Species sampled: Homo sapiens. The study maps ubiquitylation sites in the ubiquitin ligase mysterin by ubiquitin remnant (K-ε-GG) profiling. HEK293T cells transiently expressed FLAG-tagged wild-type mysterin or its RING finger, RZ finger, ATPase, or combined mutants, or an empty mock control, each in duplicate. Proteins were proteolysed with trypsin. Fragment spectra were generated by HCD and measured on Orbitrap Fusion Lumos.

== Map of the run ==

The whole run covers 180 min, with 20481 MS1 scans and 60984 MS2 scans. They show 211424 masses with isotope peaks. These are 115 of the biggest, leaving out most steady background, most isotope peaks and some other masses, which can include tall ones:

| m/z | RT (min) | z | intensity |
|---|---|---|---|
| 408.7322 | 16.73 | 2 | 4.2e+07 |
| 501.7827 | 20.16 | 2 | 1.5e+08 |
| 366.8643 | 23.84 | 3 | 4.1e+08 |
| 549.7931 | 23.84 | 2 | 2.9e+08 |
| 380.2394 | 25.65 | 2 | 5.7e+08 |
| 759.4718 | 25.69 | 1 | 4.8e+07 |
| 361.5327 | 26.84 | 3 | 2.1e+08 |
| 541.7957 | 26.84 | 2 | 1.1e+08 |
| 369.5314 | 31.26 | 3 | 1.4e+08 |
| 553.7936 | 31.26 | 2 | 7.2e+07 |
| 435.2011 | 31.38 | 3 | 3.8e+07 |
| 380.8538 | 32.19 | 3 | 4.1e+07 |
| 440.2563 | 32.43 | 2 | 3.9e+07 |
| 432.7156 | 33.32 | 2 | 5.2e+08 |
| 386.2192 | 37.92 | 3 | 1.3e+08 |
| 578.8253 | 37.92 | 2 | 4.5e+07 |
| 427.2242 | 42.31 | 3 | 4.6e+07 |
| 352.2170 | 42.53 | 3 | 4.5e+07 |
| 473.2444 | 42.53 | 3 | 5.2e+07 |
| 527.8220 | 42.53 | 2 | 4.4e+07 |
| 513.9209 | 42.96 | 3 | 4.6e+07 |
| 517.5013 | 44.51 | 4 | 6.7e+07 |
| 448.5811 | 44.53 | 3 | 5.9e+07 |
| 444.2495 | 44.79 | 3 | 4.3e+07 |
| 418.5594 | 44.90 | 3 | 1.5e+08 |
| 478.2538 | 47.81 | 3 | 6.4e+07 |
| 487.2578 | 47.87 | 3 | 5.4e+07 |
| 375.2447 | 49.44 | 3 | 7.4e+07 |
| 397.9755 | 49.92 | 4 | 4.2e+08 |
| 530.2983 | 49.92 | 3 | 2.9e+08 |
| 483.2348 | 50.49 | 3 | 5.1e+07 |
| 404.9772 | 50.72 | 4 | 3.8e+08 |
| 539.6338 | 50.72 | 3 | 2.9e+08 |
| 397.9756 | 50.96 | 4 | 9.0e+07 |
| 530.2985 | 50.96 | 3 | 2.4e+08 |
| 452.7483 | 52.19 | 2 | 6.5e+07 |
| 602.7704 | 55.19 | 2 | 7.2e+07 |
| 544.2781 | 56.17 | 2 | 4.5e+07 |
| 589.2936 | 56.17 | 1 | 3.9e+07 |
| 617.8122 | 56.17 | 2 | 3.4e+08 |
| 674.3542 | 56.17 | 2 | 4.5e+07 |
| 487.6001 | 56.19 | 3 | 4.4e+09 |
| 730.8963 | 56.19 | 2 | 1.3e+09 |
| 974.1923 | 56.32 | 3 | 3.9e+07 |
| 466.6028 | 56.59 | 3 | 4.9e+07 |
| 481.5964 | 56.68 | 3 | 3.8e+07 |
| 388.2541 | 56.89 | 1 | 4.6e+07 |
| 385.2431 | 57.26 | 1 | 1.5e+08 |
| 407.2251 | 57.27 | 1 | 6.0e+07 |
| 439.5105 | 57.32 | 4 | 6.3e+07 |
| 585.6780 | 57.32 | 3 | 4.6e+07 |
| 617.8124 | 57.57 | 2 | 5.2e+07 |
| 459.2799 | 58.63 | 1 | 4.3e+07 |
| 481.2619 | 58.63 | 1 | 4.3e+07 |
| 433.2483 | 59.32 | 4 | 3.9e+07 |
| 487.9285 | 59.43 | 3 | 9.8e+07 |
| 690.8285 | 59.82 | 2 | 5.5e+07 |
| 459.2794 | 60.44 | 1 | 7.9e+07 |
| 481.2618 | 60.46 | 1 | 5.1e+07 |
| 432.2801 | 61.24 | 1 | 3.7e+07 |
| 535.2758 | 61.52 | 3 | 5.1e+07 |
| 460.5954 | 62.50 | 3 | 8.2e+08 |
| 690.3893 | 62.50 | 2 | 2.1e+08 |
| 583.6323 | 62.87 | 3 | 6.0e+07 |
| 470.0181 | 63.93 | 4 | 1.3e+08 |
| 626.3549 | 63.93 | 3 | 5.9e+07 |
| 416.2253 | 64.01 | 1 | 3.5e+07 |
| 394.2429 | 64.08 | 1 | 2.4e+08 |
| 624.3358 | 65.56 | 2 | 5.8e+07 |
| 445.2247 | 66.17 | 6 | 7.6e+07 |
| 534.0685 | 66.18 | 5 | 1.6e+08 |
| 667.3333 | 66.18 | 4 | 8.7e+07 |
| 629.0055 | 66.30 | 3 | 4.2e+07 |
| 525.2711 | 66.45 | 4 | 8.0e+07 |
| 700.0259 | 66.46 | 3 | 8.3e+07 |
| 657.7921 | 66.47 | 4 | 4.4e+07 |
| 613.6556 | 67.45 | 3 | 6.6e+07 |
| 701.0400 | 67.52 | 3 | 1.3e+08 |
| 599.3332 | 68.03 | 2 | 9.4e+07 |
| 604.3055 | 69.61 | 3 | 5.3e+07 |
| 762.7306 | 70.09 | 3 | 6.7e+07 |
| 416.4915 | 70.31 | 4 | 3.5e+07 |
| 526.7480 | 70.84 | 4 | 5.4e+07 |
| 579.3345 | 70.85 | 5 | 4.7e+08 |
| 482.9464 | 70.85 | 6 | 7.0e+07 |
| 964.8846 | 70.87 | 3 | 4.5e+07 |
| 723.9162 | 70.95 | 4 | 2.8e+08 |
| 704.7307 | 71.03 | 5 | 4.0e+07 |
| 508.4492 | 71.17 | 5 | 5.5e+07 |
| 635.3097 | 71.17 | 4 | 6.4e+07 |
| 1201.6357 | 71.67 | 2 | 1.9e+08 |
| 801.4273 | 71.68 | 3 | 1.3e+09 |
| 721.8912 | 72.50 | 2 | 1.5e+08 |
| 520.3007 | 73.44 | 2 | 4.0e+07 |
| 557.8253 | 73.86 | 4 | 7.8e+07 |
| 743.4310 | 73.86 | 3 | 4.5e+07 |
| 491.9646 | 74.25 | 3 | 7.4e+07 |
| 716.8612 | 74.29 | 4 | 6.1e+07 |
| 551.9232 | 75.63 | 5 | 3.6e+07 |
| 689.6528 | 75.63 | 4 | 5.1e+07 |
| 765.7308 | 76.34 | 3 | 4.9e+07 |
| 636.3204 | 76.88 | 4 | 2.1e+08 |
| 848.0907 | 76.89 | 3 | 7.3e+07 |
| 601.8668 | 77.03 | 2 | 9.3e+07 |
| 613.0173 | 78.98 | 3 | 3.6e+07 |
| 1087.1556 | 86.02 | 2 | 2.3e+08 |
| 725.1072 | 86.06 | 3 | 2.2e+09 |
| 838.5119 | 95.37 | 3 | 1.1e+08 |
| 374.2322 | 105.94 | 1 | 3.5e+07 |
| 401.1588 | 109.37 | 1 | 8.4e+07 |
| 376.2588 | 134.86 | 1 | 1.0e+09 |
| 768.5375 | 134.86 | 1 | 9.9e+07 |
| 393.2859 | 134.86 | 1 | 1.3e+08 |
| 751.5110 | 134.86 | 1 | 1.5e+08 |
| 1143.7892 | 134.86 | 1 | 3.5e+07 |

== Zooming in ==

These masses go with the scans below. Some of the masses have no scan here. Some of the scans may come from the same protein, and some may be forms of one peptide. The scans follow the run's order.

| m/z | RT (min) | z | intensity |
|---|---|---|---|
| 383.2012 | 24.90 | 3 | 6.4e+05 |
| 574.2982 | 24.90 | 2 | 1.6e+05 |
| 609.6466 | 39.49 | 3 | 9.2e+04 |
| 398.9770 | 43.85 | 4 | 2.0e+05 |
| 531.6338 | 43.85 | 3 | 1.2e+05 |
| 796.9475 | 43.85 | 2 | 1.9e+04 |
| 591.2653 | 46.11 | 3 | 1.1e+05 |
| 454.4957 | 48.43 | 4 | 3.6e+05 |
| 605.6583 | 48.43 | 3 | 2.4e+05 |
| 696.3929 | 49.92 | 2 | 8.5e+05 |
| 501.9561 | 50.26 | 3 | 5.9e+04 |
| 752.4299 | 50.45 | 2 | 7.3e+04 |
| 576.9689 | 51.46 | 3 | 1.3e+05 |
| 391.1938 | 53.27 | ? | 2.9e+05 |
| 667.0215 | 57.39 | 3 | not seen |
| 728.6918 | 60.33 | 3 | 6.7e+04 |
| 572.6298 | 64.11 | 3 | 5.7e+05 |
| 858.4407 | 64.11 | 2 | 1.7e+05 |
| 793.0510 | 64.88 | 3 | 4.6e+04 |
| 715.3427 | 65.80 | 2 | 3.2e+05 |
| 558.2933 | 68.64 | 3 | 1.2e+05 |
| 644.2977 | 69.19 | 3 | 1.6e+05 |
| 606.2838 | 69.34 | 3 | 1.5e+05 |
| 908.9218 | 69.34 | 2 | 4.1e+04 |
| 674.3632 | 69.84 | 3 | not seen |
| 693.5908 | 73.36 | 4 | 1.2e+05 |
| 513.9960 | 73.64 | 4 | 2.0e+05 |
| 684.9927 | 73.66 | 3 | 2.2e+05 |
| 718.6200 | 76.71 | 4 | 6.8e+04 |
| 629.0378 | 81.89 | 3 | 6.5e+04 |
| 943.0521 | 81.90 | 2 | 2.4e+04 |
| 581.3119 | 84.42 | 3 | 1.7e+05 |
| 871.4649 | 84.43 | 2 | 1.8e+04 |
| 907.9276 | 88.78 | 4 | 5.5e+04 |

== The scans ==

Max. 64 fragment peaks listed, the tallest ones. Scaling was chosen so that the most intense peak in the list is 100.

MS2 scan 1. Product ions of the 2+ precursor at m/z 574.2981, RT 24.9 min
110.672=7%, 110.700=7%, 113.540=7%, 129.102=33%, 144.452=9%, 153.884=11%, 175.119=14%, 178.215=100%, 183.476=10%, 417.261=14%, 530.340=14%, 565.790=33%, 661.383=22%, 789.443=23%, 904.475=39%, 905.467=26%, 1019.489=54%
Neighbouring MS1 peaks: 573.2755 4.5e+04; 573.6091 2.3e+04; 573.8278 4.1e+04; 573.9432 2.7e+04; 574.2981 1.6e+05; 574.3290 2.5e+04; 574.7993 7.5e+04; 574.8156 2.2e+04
Interpreted peaks: y1 +R (175.119), y2 +K[GG] (417.261), y3 +L (530.340), y4 +M (661.383), y5 +Q (789.443), y6 +D (904.475), y7 +D (1019.489), precursor-NH3²⁺ (565.790)
Candidate: KDDQMLK[GG]R 0.99
Source protein: Importin subunit alpha-1 (KPNA2, P52292)

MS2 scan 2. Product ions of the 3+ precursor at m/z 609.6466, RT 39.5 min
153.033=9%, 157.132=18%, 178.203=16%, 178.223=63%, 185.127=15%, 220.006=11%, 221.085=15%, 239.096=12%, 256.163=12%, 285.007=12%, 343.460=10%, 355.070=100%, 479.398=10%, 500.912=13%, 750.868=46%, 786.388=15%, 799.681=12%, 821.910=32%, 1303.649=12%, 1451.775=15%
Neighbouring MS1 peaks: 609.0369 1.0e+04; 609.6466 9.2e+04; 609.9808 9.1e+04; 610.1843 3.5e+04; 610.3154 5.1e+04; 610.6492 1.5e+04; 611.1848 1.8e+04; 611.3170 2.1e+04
Interpreted peaks: y12²⁺ (750.868), y13²⁺ +A (786.388), y14²⁺ +A (821.910), b2 +AL (185.127), b3 +A (256.163), a2 (157.132)
Candidate: ALAAPAAEEK[GG]EEAREK 0.55
Source protein: Large neutral amino acids transporter small subunit 1 (SLC7A5, Q01650), if the peptide is right

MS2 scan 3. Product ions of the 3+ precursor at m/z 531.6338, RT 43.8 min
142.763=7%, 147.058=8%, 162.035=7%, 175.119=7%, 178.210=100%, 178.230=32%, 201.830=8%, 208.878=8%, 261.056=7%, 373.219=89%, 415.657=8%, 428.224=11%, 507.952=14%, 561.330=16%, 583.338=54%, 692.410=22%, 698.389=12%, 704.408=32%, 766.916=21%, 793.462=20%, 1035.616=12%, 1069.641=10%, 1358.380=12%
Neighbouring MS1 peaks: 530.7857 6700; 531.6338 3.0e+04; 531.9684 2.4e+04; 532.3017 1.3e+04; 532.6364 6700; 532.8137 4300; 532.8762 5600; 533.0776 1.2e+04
Interpreted peaks: y1 +R (175.119), y3 +PT (373.219), y6 +PLD (698.389), y10²⁺ (583.338), y11²⁺ +K[GG] (704.408), y12³⁺ +N (507.952), b3 +ANK[GG] (428.224), internal PLRPLD (692.410)
Candidate: ANK[GG]TPLRPLDPTR 0.90
Source protein: Eukaryotic translation initiation factor 4 gamma 1 (EIF4G1, Q04637)

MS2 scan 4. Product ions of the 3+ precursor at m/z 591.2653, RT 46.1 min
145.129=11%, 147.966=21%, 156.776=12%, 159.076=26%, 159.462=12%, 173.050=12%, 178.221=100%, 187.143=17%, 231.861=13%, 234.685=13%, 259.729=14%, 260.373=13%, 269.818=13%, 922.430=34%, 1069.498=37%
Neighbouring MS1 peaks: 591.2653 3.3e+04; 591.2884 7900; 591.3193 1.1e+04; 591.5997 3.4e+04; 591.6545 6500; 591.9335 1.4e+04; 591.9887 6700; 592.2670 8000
Interpreted peaks: y7 (922.430), y8 +F (1069.498), b2 +SA (159.076)
Candidate: SATADQEFSK[GG]EDMAK 0.55
Source protein: 4'-phosphopantetheine phosphatase (PANK4, Q9NVE7), if the peptide is right

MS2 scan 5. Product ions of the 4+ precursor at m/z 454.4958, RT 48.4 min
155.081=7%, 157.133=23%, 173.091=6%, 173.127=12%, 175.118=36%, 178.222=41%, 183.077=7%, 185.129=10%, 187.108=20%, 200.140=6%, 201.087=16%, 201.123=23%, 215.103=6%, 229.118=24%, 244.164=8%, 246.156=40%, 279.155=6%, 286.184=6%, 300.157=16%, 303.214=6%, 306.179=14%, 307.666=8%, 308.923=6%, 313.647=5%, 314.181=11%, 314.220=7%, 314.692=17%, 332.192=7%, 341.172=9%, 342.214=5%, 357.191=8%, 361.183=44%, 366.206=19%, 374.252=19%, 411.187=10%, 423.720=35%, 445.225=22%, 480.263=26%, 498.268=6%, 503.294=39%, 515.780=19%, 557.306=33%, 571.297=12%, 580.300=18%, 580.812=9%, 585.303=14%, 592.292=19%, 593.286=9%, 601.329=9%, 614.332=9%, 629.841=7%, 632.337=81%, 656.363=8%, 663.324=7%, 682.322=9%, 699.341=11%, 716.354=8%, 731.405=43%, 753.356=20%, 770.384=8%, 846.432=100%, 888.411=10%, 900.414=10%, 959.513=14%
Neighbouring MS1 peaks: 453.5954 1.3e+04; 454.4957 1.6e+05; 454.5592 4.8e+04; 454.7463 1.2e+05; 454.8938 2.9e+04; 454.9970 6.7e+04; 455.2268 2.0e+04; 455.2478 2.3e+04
Interpreted peaks: y1 +R (175.118), y2 +K (303.214), y3 +A (374.252), y4 +E (503.294), y5 +E (632.337), y6 +V (731.405), y6²⁺ (366.206), y7 +D (846.432), y7²⁺ (423.720), y8 +I (959.513), y8²⁺ (480.263), y9²⁺ +A (515.780), y10²⁺ +E (580.300), y11²⁺ +V (629.841), b2 +LS (201.123), b4 +NK[GG] (557.306), b4²⁺ (279.155), y2-NH3 (286.184), y5-H2O (614.332), y5-H2O²⁺ (307.666), y10-H2O²⁺ (571.297), a2 (173.127), internal AI-CO (157.133), internal EA-CO (173.091), internal EA-H2O (183.077), internal AI (185.129), internal DV-CO (187.108), internal AK (200.140), internal EA (201.087), internal DV (215.103), internal VE (229.118), internal VEA (300.157), internal K[GG]V-CO (314.220), internal K[GG]V (342.214), internal NK[GG] (357.191), internal NK[GG]VE (585.303)
Candidate: LSNK[GG]VEAIDVEEAKR 0.99
Source protein: DNA replication licensing factor MCM4 (MCM4, P33991)

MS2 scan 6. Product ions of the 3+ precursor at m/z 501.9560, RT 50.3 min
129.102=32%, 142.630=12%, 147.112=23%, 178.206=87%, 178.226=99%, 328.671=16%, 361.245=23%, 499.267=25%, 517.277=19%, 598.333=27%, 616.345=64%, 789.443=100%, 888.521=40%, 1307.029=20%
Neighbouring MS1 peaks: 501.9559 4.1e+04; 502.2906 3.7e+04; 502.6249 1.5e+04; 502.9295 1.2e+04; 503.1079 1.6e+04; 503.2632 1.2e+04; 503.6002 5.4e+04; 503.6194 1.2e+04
Interpreted peaks: y1 +K (147.112), y3 +TL (361.245), y6 +DAK[GG] (789.443), y7 +V (888.521), b4 (517.277), b5 +V (616.345), y1-H2O (129.102), b4-H2O (499.267), b5-H2O (598.333)
Candidate: KTWTVVDAK[GG]TLK 0.90
Source protein: X-ray repair cross-complementing protein 5 (XRCC5, P13010)

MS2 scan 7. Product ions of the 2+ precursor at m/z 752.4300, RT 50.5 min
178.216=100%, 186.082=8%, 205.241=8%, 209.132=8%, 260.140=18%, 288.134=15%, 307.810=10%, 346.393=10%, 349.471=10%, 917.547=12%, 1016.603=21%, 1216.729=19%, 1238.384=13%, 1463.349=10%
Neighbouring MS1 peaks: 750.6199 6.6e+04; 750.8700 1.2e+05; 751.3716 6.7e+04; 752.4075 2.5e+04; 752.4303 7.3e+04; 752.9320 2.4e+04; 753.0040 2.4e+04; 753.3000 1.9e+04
Interpreted peaks: y7 (917.547), y8 +V (1016.603), y10 +TV (1216.729), b2 +TW (288.134), a2 (260.140)
Candidate: TWTVVDAKTLK[GG]K 0.50 or TWTVVDAK[GG]TLKK 0.35
Source protein: X-ray repair cross-complementing protein 5 (XRCC5, P13010)

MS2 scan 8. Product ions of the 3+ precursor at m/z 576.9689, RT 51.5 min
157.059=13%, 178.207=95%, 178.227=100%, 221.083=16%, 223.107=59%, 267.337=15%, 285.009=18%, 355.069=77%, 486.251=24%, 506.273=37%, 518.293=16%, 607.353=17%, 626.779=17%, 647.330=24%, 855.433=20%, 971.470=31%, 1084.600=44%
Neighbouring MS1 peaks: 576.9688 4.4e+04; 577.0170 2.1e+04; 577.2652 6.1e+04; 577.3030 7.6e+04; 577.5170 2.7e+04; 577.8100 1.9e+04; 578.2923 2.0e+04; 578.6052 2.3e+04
Interpreted peaks: y3 +EK[GG]K (518.293), y4 +E (647.330), y8 (1084.600), b7 (855.433)
Candidate: SDQWKPLNLEEK[GG]K 0.90
Source protein: Eukaryotic translation initiation factor 4 gamma 1 (EIF4G1, Q04637)

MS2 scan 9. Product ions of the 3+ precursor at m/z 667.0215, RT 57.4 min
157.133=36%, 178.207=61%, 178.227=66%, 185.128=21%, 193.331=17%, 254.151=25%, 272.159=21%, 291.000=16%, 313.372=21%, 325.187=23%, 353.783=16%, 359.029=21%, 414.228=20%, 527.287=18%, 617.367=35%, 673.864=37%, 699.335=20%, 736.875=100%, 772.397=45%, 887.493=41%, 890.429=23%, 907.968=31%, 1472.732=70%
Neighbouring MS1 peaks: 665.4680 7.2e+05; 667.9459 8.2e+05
Interpreted peaks: y4 (617.367), y11 (1472.732), y11²⁺ (736.875), y12²⁺ +A (772.397), y15²⁺ +SAL (907.968), b2 +LA (185.128), b3 +S (272.159), b3-H2O (254.151), b4-H2O (325.187), a2 (157.133)
Candidate: LASALAPSIYEHEDIK[GG]K 0.85
Source protein: DNA replication licensing factor MCM4 (MCM4, P33991)

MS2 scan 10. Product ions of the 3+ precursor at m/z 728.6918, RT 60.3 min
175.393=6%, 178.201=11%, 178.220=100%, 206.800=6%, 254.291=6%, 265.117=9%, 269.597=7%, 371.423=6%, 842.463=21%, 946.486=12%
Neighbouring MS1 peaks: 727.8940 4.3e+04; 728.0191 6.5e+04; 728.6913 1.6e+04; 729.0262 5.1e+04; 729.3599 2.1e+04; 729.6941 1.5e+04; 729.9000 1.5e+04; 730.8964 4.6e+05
Interpreted peaks: y7 (842.463), y14²⁺ (946.486), a2 (265.117)
Candidate: YEYK[GG]SDQWKPLNLEEK 0.40 or YEYKSDQWK[GG]PLNLEEK 0.20
Source protein: Eukaryotic translation initiation factor 4 gamma 1 (EIF4G1, Q04637), if the peptide is right

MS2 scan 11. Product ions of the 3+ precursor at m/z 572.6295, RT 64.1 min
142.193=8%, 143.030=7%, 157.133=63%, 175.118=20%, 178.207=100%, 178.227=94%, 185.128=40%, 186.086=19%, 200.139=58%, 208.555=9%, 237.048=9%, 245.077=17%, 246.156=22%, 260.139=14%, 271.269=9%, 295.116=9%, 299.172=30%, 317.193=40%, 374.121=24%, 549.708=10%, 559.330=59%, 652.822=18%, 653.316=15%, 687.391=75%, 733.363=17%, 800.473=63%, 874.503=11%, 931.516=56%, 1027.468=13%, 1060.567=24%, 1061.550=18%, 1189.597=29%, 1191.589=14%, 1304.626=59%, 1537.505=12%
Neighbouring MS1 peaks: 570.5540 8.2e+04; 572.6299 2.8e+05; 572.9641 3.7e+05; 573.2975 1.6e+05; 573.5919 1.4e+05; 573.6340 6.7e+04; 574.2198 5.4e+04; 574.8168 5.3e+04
Interpreted peaks: y1 +R (175.118), y2 +A (246.156), y3 +A (317.193), y4 +K[GG] (559.330), y5 +Q (687.391), y6 +L (800.473), y7 +M (931.516), y9 +EE (1189.597), y10 +D (1304.626), y10²⁺ (652.822), b2 +LA (185.128), b3 +N (299.172), a2 (157.133), internal AN (186.086), internal DE (245.077), internal DEE (374.121)
Candidate: LANIDEEMLQK[GG]AAR 0.99
Source protein: Arginine--tRNA ligase, cytoplasmic (RARS1, P54136)

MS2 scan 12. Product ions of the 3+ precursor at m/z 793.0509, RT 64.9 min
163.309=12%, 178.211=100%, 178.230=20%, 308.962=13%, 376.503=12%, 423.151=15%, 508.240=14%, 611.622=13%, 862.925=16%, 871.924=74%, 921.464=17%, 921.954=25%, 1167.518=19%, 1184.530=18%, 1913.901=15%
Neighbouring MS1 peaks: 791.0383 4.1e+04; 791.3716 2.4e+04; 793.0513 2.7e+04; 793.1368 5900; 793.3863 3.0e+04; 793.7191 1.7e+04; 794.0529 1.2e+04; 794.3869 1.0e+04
Interpreted peaks: y8 (1184.530), y13²⁺ (871.924), y14²⁺ +V (921.464), b4 (423.151), y8-NH3 (1167.518), y13-H2O²⁺ (862.925)
Candidate: YGSDIVPFSKVDEEQMK[GG]YK 0.50 or YGSDIVPFSKVDEEQMKYK[GG] 0.05
Source protein: X-ray repair cross-complementing protein 5 (XRCC5, P13010), if the peptide is right

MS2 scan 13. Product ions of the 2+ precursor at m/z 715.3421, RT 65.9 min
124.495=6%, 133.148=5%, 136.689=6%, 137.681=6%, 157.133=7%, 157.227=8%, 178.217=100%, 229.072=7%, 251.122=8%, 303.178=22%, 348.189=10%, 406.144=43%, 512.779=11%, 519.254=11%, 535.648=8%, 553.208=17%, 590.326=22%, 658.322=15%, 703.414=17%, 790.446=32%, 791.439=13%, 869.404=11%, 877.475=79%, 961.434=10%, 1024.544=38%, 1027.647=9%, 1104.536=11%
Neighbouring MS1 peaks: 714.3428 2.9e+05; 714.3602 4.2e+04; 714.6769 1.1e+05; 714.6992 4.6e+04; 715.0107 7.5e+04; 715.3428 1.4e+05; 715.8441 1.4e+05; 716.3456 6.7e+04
Interpreted peaks: y3 +NSK (348.189), y4 +K[GG] (590.326), y5 +L (703.414), y6 +S (790.446), y7 +S (877.475), y8 +F (1024.544), y8²⁺ (512.779), b3 +[Gln->pyro-Glu]-QYM (406.144), b4 +F (553.208)
Candidate: [Gln->pyro-Glu]-QYMFSSLK[GG]NSK 0.90 or [Gln->pyro-Glu]-QYMFSSLKNSK[GG] 0.10
Source protein: X-ray repair cross-complementing protein 5 (XRCC5, P13010)

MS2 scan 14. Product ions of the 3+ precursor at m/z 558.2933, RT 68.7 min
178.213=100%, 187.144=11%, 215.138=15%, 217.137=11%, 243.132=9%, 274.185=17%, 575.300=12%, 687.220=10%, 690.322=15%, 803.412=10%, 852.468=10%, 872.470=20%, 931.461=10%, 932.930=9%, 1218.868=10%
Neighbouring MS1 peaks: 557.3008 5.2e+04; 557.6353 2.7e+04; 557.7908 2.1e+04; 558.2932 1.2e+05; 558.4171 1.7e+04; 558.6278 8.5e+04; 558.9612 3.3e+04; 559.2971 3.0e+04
Interpreted peaks: y2 +VR (274.185), y4 +WD (575.300), y5 +D (690.322), y6 +L (803.412), y7 +Q (931.461), b2 +LE (243.132), b7-H2O (852.468), a2 (215.138)
Candidate: LEGLSK[GG]QLDWDVR 0.99
Source protein: Ceramide synthase 6 (CERS6, Q6ZMG9)

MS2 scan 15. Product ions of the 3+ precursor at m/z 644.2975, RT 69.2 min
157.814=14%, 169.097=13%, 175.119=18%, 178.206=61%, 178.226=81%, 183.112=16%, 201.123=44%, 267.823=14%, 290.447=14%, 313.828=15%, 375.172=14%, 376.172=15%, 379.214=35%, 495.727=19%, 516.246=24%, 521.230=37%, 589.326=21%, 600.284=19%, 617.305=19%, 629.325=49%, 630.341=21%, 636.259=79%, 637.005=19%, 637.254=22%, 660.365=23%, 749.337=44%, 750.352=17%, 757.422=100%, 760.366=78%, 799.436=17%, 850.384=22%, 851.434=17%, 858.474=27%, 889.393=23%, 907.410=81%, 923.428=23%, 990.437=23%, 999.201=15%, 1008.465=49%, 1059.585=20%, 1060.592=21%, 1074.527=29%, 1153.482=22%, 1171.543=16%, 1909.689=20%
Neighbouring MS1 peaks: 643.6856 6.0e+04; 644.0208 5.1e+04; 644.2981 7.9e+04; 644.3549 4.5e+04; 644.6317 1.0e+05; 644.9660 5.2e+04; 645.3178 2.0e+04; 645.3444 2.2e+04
Interpreted peaks: y1 +R (175.119), y3 +C[Carbamidomethyl]W (521.230), y4 +D (636.259), y5 +L (749.337), y5²⁺ (375.172), y6 +T (850.384), y7 +G (907.410), y8 +T (1008.465), y9 +Y (1171.543), b4 (516.246), b5 +I (629.325), b6 +M (760.366), b7 +Y (923.428), y7-H2O (889.393), y8-H2O (990.437), y8-H2O²⁺ (495.727)
Candidate: K[GG]GTDIMYTGTLDC[Carbamidomethyl]WR 0.99
Source protein: ADP/ATP translocase 2 (SLC25A5, P05141)

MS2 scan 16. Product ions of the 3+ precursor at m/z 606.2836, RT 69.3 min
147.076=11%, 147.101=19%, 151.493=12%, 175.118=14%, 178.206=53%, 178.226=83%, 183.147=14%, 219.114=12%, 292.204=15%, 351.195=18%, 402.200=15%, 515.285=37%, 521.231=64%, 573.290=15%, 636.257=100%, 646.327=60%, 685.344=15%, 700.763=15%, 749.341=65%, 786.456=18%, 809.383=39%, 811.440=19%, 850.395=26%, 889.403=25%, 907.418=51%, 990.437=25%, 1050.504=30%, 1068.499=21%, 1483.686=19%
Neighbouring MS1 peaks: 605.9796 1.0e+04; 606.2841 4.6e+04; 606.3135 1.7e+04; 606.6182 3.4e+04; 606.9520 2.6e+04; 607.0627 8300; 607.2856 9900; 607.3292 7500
Compared with scan 15, this peptide measures about 114.04 Da lighter. The peaks in common include that scan's y1, y3, y4, y5, y6 and y7. Moved by the same mass: that scan's b4 to 402.200, b5 to 515.285, b6 to 646.327, b7 to 809.383.
Interpreted peaks: y1 +R (175.118), y3 +C[Carbamidomethyl]W (521.231), y4 +D (636.257), y5 +L (749.341), y6 +T (850.395), y7 +G (907.418), b4 (402.200), b5 +I (515.285), b6 +M (646.327), b7 +Y (809.383), b10 +TGT (1068.499), y7-H2O (889.403), y8-H2O (990.437), b10-H2O (1050.504)
Candidate: KGTDIMYTGTLDC[Carbamidomethyl]WR 0.99
Source protein: ADP/ATP translocase 2 (SLC25A5, P05141)

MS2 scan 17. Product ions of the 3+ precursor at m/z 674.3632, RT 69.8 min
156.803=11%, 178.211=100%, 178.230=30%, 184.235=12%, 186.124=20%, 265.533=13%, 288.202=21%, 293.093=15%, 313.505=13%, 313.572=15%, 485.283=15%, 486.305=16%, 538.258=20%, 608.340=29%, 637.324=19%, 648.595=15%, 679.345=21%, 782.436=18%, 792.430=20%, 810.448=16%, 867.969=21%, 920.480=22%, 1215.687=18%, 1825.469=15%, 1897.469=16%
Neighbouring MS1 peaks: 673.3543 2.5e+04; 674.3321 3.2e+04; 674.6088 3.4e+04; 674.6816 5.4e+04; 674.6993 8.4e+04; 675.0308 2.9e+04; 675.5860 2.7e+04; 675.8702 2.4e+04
Interpreted peaks: y2 +IR (288.202), y5 +FED (679.345), y6 +L (792.430), y7 +Q (920.480), y13²⁺ (867.969), b2 +GK (186.124)
Candidate: GKTPALK[GG]YQQLFEDIR 0.85
Source protein: DNA replication licensing factor MCM4 (MCM4, P33991)

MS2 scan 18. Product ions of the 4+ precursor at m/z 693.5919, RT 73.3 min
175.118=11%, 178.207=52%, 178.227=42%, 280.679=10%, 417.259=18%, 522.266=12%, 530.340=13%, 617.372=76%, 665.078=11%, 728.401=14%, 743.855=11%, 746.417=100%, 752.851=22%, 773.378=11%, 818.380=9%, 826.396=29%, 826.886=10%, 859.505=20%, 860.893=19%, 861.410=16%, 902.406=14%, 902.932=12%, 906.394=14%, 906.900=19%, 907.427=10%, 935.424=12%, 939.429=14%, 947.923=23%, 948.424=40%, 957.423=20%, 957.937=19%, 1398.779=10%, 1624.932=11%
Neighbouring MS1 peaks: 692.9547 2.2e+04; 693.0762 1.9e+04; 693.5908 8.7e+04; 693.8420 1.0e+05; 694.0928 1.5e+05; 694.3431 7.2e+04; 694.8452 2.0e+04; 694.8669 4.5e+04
Interpreted peaks: y1 +R (175.118), y2 +K[GG] (417.259), y3 +L (530.340), y4 +S (617.372), y5 +E (746.417), y6 +L (859.505), b5 (522.266), b15²⁺ (752.851), b16²⁺ +F (826.396), b17²⁺ +C[Carbamidomethyl] (906.394), y5-H2O (728.401), b15-H2O²⁺ (743.855), b18-H2O²⁺ (947.923), b17²⁺ 13C (906.900), b18-H2O²⁺ 13C (948.424)
Candidate: EAIHALSSSEDGGHIFC[Carbamidomethyl]TLESLK[GG]R 0.90
Source protein: Telomere length regulation protein TEL2 homolog (TELO2, Q9Y4R8)

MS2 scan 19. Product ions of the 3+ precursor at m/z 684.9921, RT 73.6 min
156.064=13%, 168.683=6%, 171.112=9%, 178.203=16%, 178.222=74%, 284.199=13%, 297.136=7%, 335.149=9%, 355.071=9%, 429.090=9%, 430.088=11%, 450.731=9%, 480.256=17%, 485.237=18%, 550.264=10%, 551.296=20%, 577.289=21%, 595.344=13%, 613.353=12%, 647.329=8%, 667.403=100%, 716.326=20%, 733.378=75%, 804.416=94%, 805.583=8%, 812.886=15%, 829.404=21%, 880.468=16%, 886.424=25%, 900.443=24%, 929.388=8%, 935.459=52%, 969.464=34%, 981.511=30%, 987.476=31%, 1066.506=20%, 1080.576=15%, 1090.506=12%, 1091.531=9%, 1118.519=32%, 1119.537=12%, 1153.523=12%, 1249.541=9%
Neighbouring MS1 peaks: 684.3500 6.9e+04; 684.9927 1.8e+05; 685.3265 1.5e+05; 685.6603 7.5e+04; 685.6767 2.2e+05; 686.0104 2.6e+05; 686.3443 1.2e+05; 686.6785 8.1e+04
Interpreted peaks: y2 +C[Carbamidomethyl]R (335.149), y3 +K[GG] (577.289), y5 +GV (733.378), y6 +A (804.416), y7 +M (935.459), y8 +M (1066.506), y9 +S (1153.523), y16²⁺ (969.464), b6 (716.326), b7 +L (829.404), b8 +A (900.443), b8²⁺ (450.731), b9 +S (987.476), b10 +M (1118.519), b11 +M (1249.541), b9-H2O²⁺ (485.237)
Candidate: DSRDELLASMMAGVK[GG]C[Carbamidomethyl]R 0.99
Source protein: Telomere length regulation protein TEL2 homolog (TELO2, Q9Y4R8)

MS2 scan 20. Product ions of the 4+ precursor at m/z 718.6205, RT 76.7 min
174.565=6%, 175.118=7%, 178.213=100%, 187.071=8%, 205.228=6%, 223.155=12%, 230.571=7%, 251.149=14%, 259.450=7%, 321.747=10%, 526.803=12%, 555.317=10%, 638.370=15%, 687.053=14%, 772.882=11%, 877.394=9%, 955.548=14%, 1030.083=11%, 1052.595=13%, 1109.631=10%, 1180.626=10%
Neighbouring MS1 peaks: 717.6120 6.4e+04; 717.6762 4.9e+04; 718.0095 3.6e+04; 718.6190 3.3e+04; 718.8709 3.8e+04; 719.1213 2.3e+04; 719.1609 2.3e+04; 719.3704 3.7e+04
Interpreted peaks: y1 +R (175.118), y5 (638.370), y8 +GFI (955.548), y9 +P (1052.595), y9²⁺ (526.803), y10 +G (1109.631), y10²⁺ (555.317), b2 +HL (251.149), a2 (223.155)
Candidate: HLPDNEC[Carbamidomethyl]IEK[GG]VEIAGPGFINVHLR 0.90
Source protein: Arginine--tRNA ligase, cytoplasmic (RARS1, P54136)

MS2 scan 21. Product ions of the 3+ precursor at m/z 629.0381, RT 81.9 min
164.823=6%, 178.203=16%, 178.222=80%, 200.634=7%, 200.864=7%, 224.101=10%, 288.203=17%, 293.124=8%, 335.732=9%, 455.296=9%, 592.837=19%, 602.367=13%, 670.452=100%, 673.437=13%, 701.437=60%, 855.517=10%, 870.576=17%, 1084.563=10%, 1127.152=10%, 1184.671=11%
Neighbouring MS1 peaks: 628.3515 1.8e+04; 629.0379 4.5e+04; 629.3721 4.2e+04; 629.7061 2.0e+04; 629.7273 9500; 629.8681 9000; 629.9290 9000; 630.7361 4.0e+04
Interpreted peaks: y6 (670.452), y6²⁺ (335.732), y8 +SI (870.576), y11 +PGC[Carbamidomethyl] (1184.671), y11²⁺ (592.837), b3 +K[GG]IV (455.296), b4 +F (602.367), b5 +V (701.437), b7 +PG (855.517), b9-H2O (1084.563), a5 (673.437)
Candidate: K[GG]IVFVPGC[Carbamidomethyl]SIPLTIVK 0.90
Source protein: Arginine--tRNA ligase, cytoplasmic (RARS1, P54136)

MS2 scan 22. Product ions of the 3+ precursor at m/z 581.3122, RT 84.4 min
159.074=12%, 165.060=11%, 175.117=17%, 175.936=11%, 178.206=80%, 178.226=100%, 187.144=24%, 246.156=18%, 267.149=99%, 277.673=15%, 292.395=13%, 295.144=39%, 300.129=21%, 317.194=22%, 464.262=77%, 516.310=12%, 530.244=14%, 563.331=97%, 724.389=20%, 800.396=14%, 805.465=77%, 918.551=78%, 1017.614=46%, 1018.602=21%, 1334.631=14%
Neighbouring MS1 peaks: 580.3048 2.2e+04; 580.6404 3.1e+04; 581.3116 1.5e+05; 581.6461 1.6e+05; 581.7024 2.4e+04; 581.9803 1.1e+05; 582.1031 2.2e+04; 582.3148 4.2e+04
Interpreted peaks: y1 +R (175.117), y2 +A (246.156), y3 +A (317.194), y4 +F (464.262), y5 +V (563.331), y6 +K[GG] (805.465), y7 +L (918.551), y8 +V (1017.614), y12²⁺ (724.389), b2 +FF (295.144), a2 (267.149), internal GNQ (300.129)
Candidate: FFMGNQVLK[GG]VFAAR 0.99
Source protein: X-ray repair cross-complementing protein 5 (XRCC5, P13010)

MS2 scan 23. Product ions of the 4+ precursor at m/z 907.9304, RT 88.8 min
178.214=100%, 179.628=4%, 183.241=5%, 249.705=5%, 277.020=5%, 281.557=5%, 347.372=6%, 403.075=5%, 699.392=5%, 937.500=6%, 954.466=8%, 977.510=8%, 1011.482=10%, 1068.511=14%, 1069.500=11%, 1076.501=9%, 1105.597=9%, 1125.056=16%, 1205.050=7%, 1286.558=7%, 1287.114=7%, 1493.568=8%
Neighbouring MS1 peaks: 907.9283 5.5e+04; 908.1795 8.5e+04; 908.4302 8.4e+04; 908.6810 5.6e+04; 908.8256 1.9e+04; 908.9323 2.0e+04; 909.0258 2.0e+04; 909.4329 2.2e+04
Interpreted peaks: y8 (977.510), y9 +K (1105.597), y17²⁺ (1011.482), y18²⁺ +N (1068.511), y19²⁺ +L (1125.056), y20²⁺ +C[Carbamidomethyl] (1205.050)
Candidate: EDIQK[GG]ETVYC[Carbamidomethyl]LNDDDETEVLKEDIIQGFR 0.60
Source protein: X-ray repair cross-complementing protein 5 (XRCC5, P13010), if the peptide is right

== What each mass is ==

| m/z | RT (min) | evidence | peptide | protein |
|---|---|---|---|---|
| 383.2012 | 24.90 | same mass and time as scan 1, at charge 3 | KDDQMLK[GG]R | KPNA2 |
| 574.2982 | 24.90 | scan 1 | KDDQMLK[GG]R | KPNA2 |
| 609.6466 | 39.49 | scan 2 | ALAAPAAEEK[GG]EEAREK (uncertain) | SLC7A5, if the peptide is right |
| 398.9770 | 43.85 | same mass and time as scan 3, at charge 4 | ANK[GG]TPLRPLDPTR | EIF4G1 |
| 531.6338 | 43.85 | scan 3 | ANK[GG]TPLRPLDPTR | EIF4G1 |
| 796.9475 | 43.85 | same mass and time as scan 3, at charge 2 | ANK[GG]TPLRPLDPTR | EIF4G1 |
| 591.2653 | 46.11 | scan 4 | SATADQEFSK[GG]EDMAK (uncertain) | PANK4, if the peptide is right |
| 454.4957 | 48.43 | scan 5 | LSNK[GG]VEAIDVEEAKR | MCM4 |
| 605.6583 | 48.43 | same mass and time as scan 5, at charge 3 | LSNK[GG]VEAIDVEEAKR | MCM4 |
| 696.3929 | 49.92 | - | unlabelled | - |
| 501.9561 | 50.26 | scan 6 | KTWTVVDAK[GG]TLK | XRCC5 |
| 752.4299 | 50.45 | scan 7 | TWTVVDAKTLK[GG]K (site uncertain) | XRCC5 |
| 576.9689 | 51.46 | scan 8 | SDQWKPLNLEEK[GG]K | EIF4G1 |
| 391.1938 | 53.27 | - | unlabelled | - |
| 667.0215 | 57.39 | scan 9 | LASALAPSIYEHEDIK[GG]K | MCM4 |
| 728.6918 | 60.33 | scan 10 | YEYK[GG]SDQWKPLNLEEK (only a guess) | EIF4G1, if the peptide is right |
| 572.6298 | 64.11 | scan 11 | LANIDEEMLQK[GG]AAR | RARS1 |
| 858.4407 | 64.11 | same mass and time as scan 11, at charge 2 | LANIDEEMLQK[GG]AAR | RARS1 |
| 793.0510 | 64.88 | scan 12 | YGSDIVPFSKVDEEQMK[GG]YK (uncertain) | XRCC5, if the peptide is right |
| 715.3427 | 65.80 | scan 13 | [Gln->pyro-Glu]-QYMFSSLK[GG]NSK (site uncertain) | XRCC5 |
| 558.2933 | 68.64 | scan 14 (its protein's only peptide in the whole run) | LEGLSK[GG]QLDWDVR | CERS6 (rests on one peptide) |
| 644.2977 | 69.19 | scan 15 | K[GG]GTDIMYTGTLDC[Carbamidomethyl]WR | SLC25A5 |
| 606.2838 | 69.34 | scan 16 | KGTDIMYTGTLDC[Carbamidomethyl]WR | SLC25A5 |
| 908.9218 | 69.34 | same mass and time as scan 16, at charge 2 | KGTDIMYTGTLDC[Carbamidomethyl]WR | SLC25A5 |
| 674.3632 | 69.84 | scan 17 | GKTPALK[GG]YQQLFEDIR | MCM4 |
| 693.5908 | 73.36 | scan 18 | EAIHALSSSEDGGHIFC[Carbamidomethyl]TLESLK[GG]R | TELO2 |
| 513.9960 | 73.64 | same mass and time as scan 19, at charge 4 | DSRDELLASMMAGVK[GG]C[Carbamidomethyl]R | TELO2 |
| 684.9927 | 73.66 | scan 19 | DSRDELLASMMAGVK[GG]C[Carbamidomethyl]R | TELO2 |
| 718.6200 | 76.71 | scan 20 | HLPDNEC[Carbamidomethyl]IEK[GG]VEIAGPGFINVHLR | RARS1 |
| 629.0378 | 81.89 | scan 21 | K[GG]IVFVPGC[Carbamidomethyl]SIPLTIVK | RARS1 |
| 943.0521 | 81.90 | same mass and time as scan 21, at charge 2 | K[GG]IVFVPGC[Carbamidomethyl]SIPLTIVK | RARS1 |
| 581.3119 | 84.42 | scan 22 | FFMGNQVLK[GG]VFAAR | XRCC5 |
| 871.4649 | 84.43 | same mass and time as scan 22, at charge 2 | FFMGNQVLK[GG]VFAAR | XRCC5 |
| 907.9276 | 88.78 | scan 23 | EDIQK[GG]ETVYC[Carbamidomethyl]LNDDDETEVLKEDIIQGFR (uncertain) | XRCC5, if the peptide is right |

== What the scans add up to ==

- Scans 3 and 8: 2 peptides of Eukaryotic translation initiation factor 4 gamma 1 (EIF4G1, Q04637). These scans cover residues 598-610 and 644-656 of its 1599 residues. Scan 10 may belong here too.
- Scans 5, 9 and 17: 3 peptides of DNA replication licensing factor MCM4 (MCM4, P33991). These scans cover residues 462-478, 749-763 and 813-828 of its 863 residues.
- Scans 6, 7, 13 and 22: 4 peptides of X-ray repair cross-complementing protein 5 (XRCC5, P13010). These scans cover residues 274-286, 355-368 and 432-442 of its 732 residues. Scans 12 and 23 may belong here too.
- Scans 11, 20 and 21: 3 peptides of Arginine--tRNA ligase, cytoplasmic (RARS1, P54136). These scans cover residues 144-167, 362-377 and 547-560 of its 660 residues.
- Scans 18 and 19: 2 peptides of Telomere length regulation protein TEL2 homolog (TELO2, Q9Y4R8). These scans cover residues 14-37 and 378-394 of its 837 residues.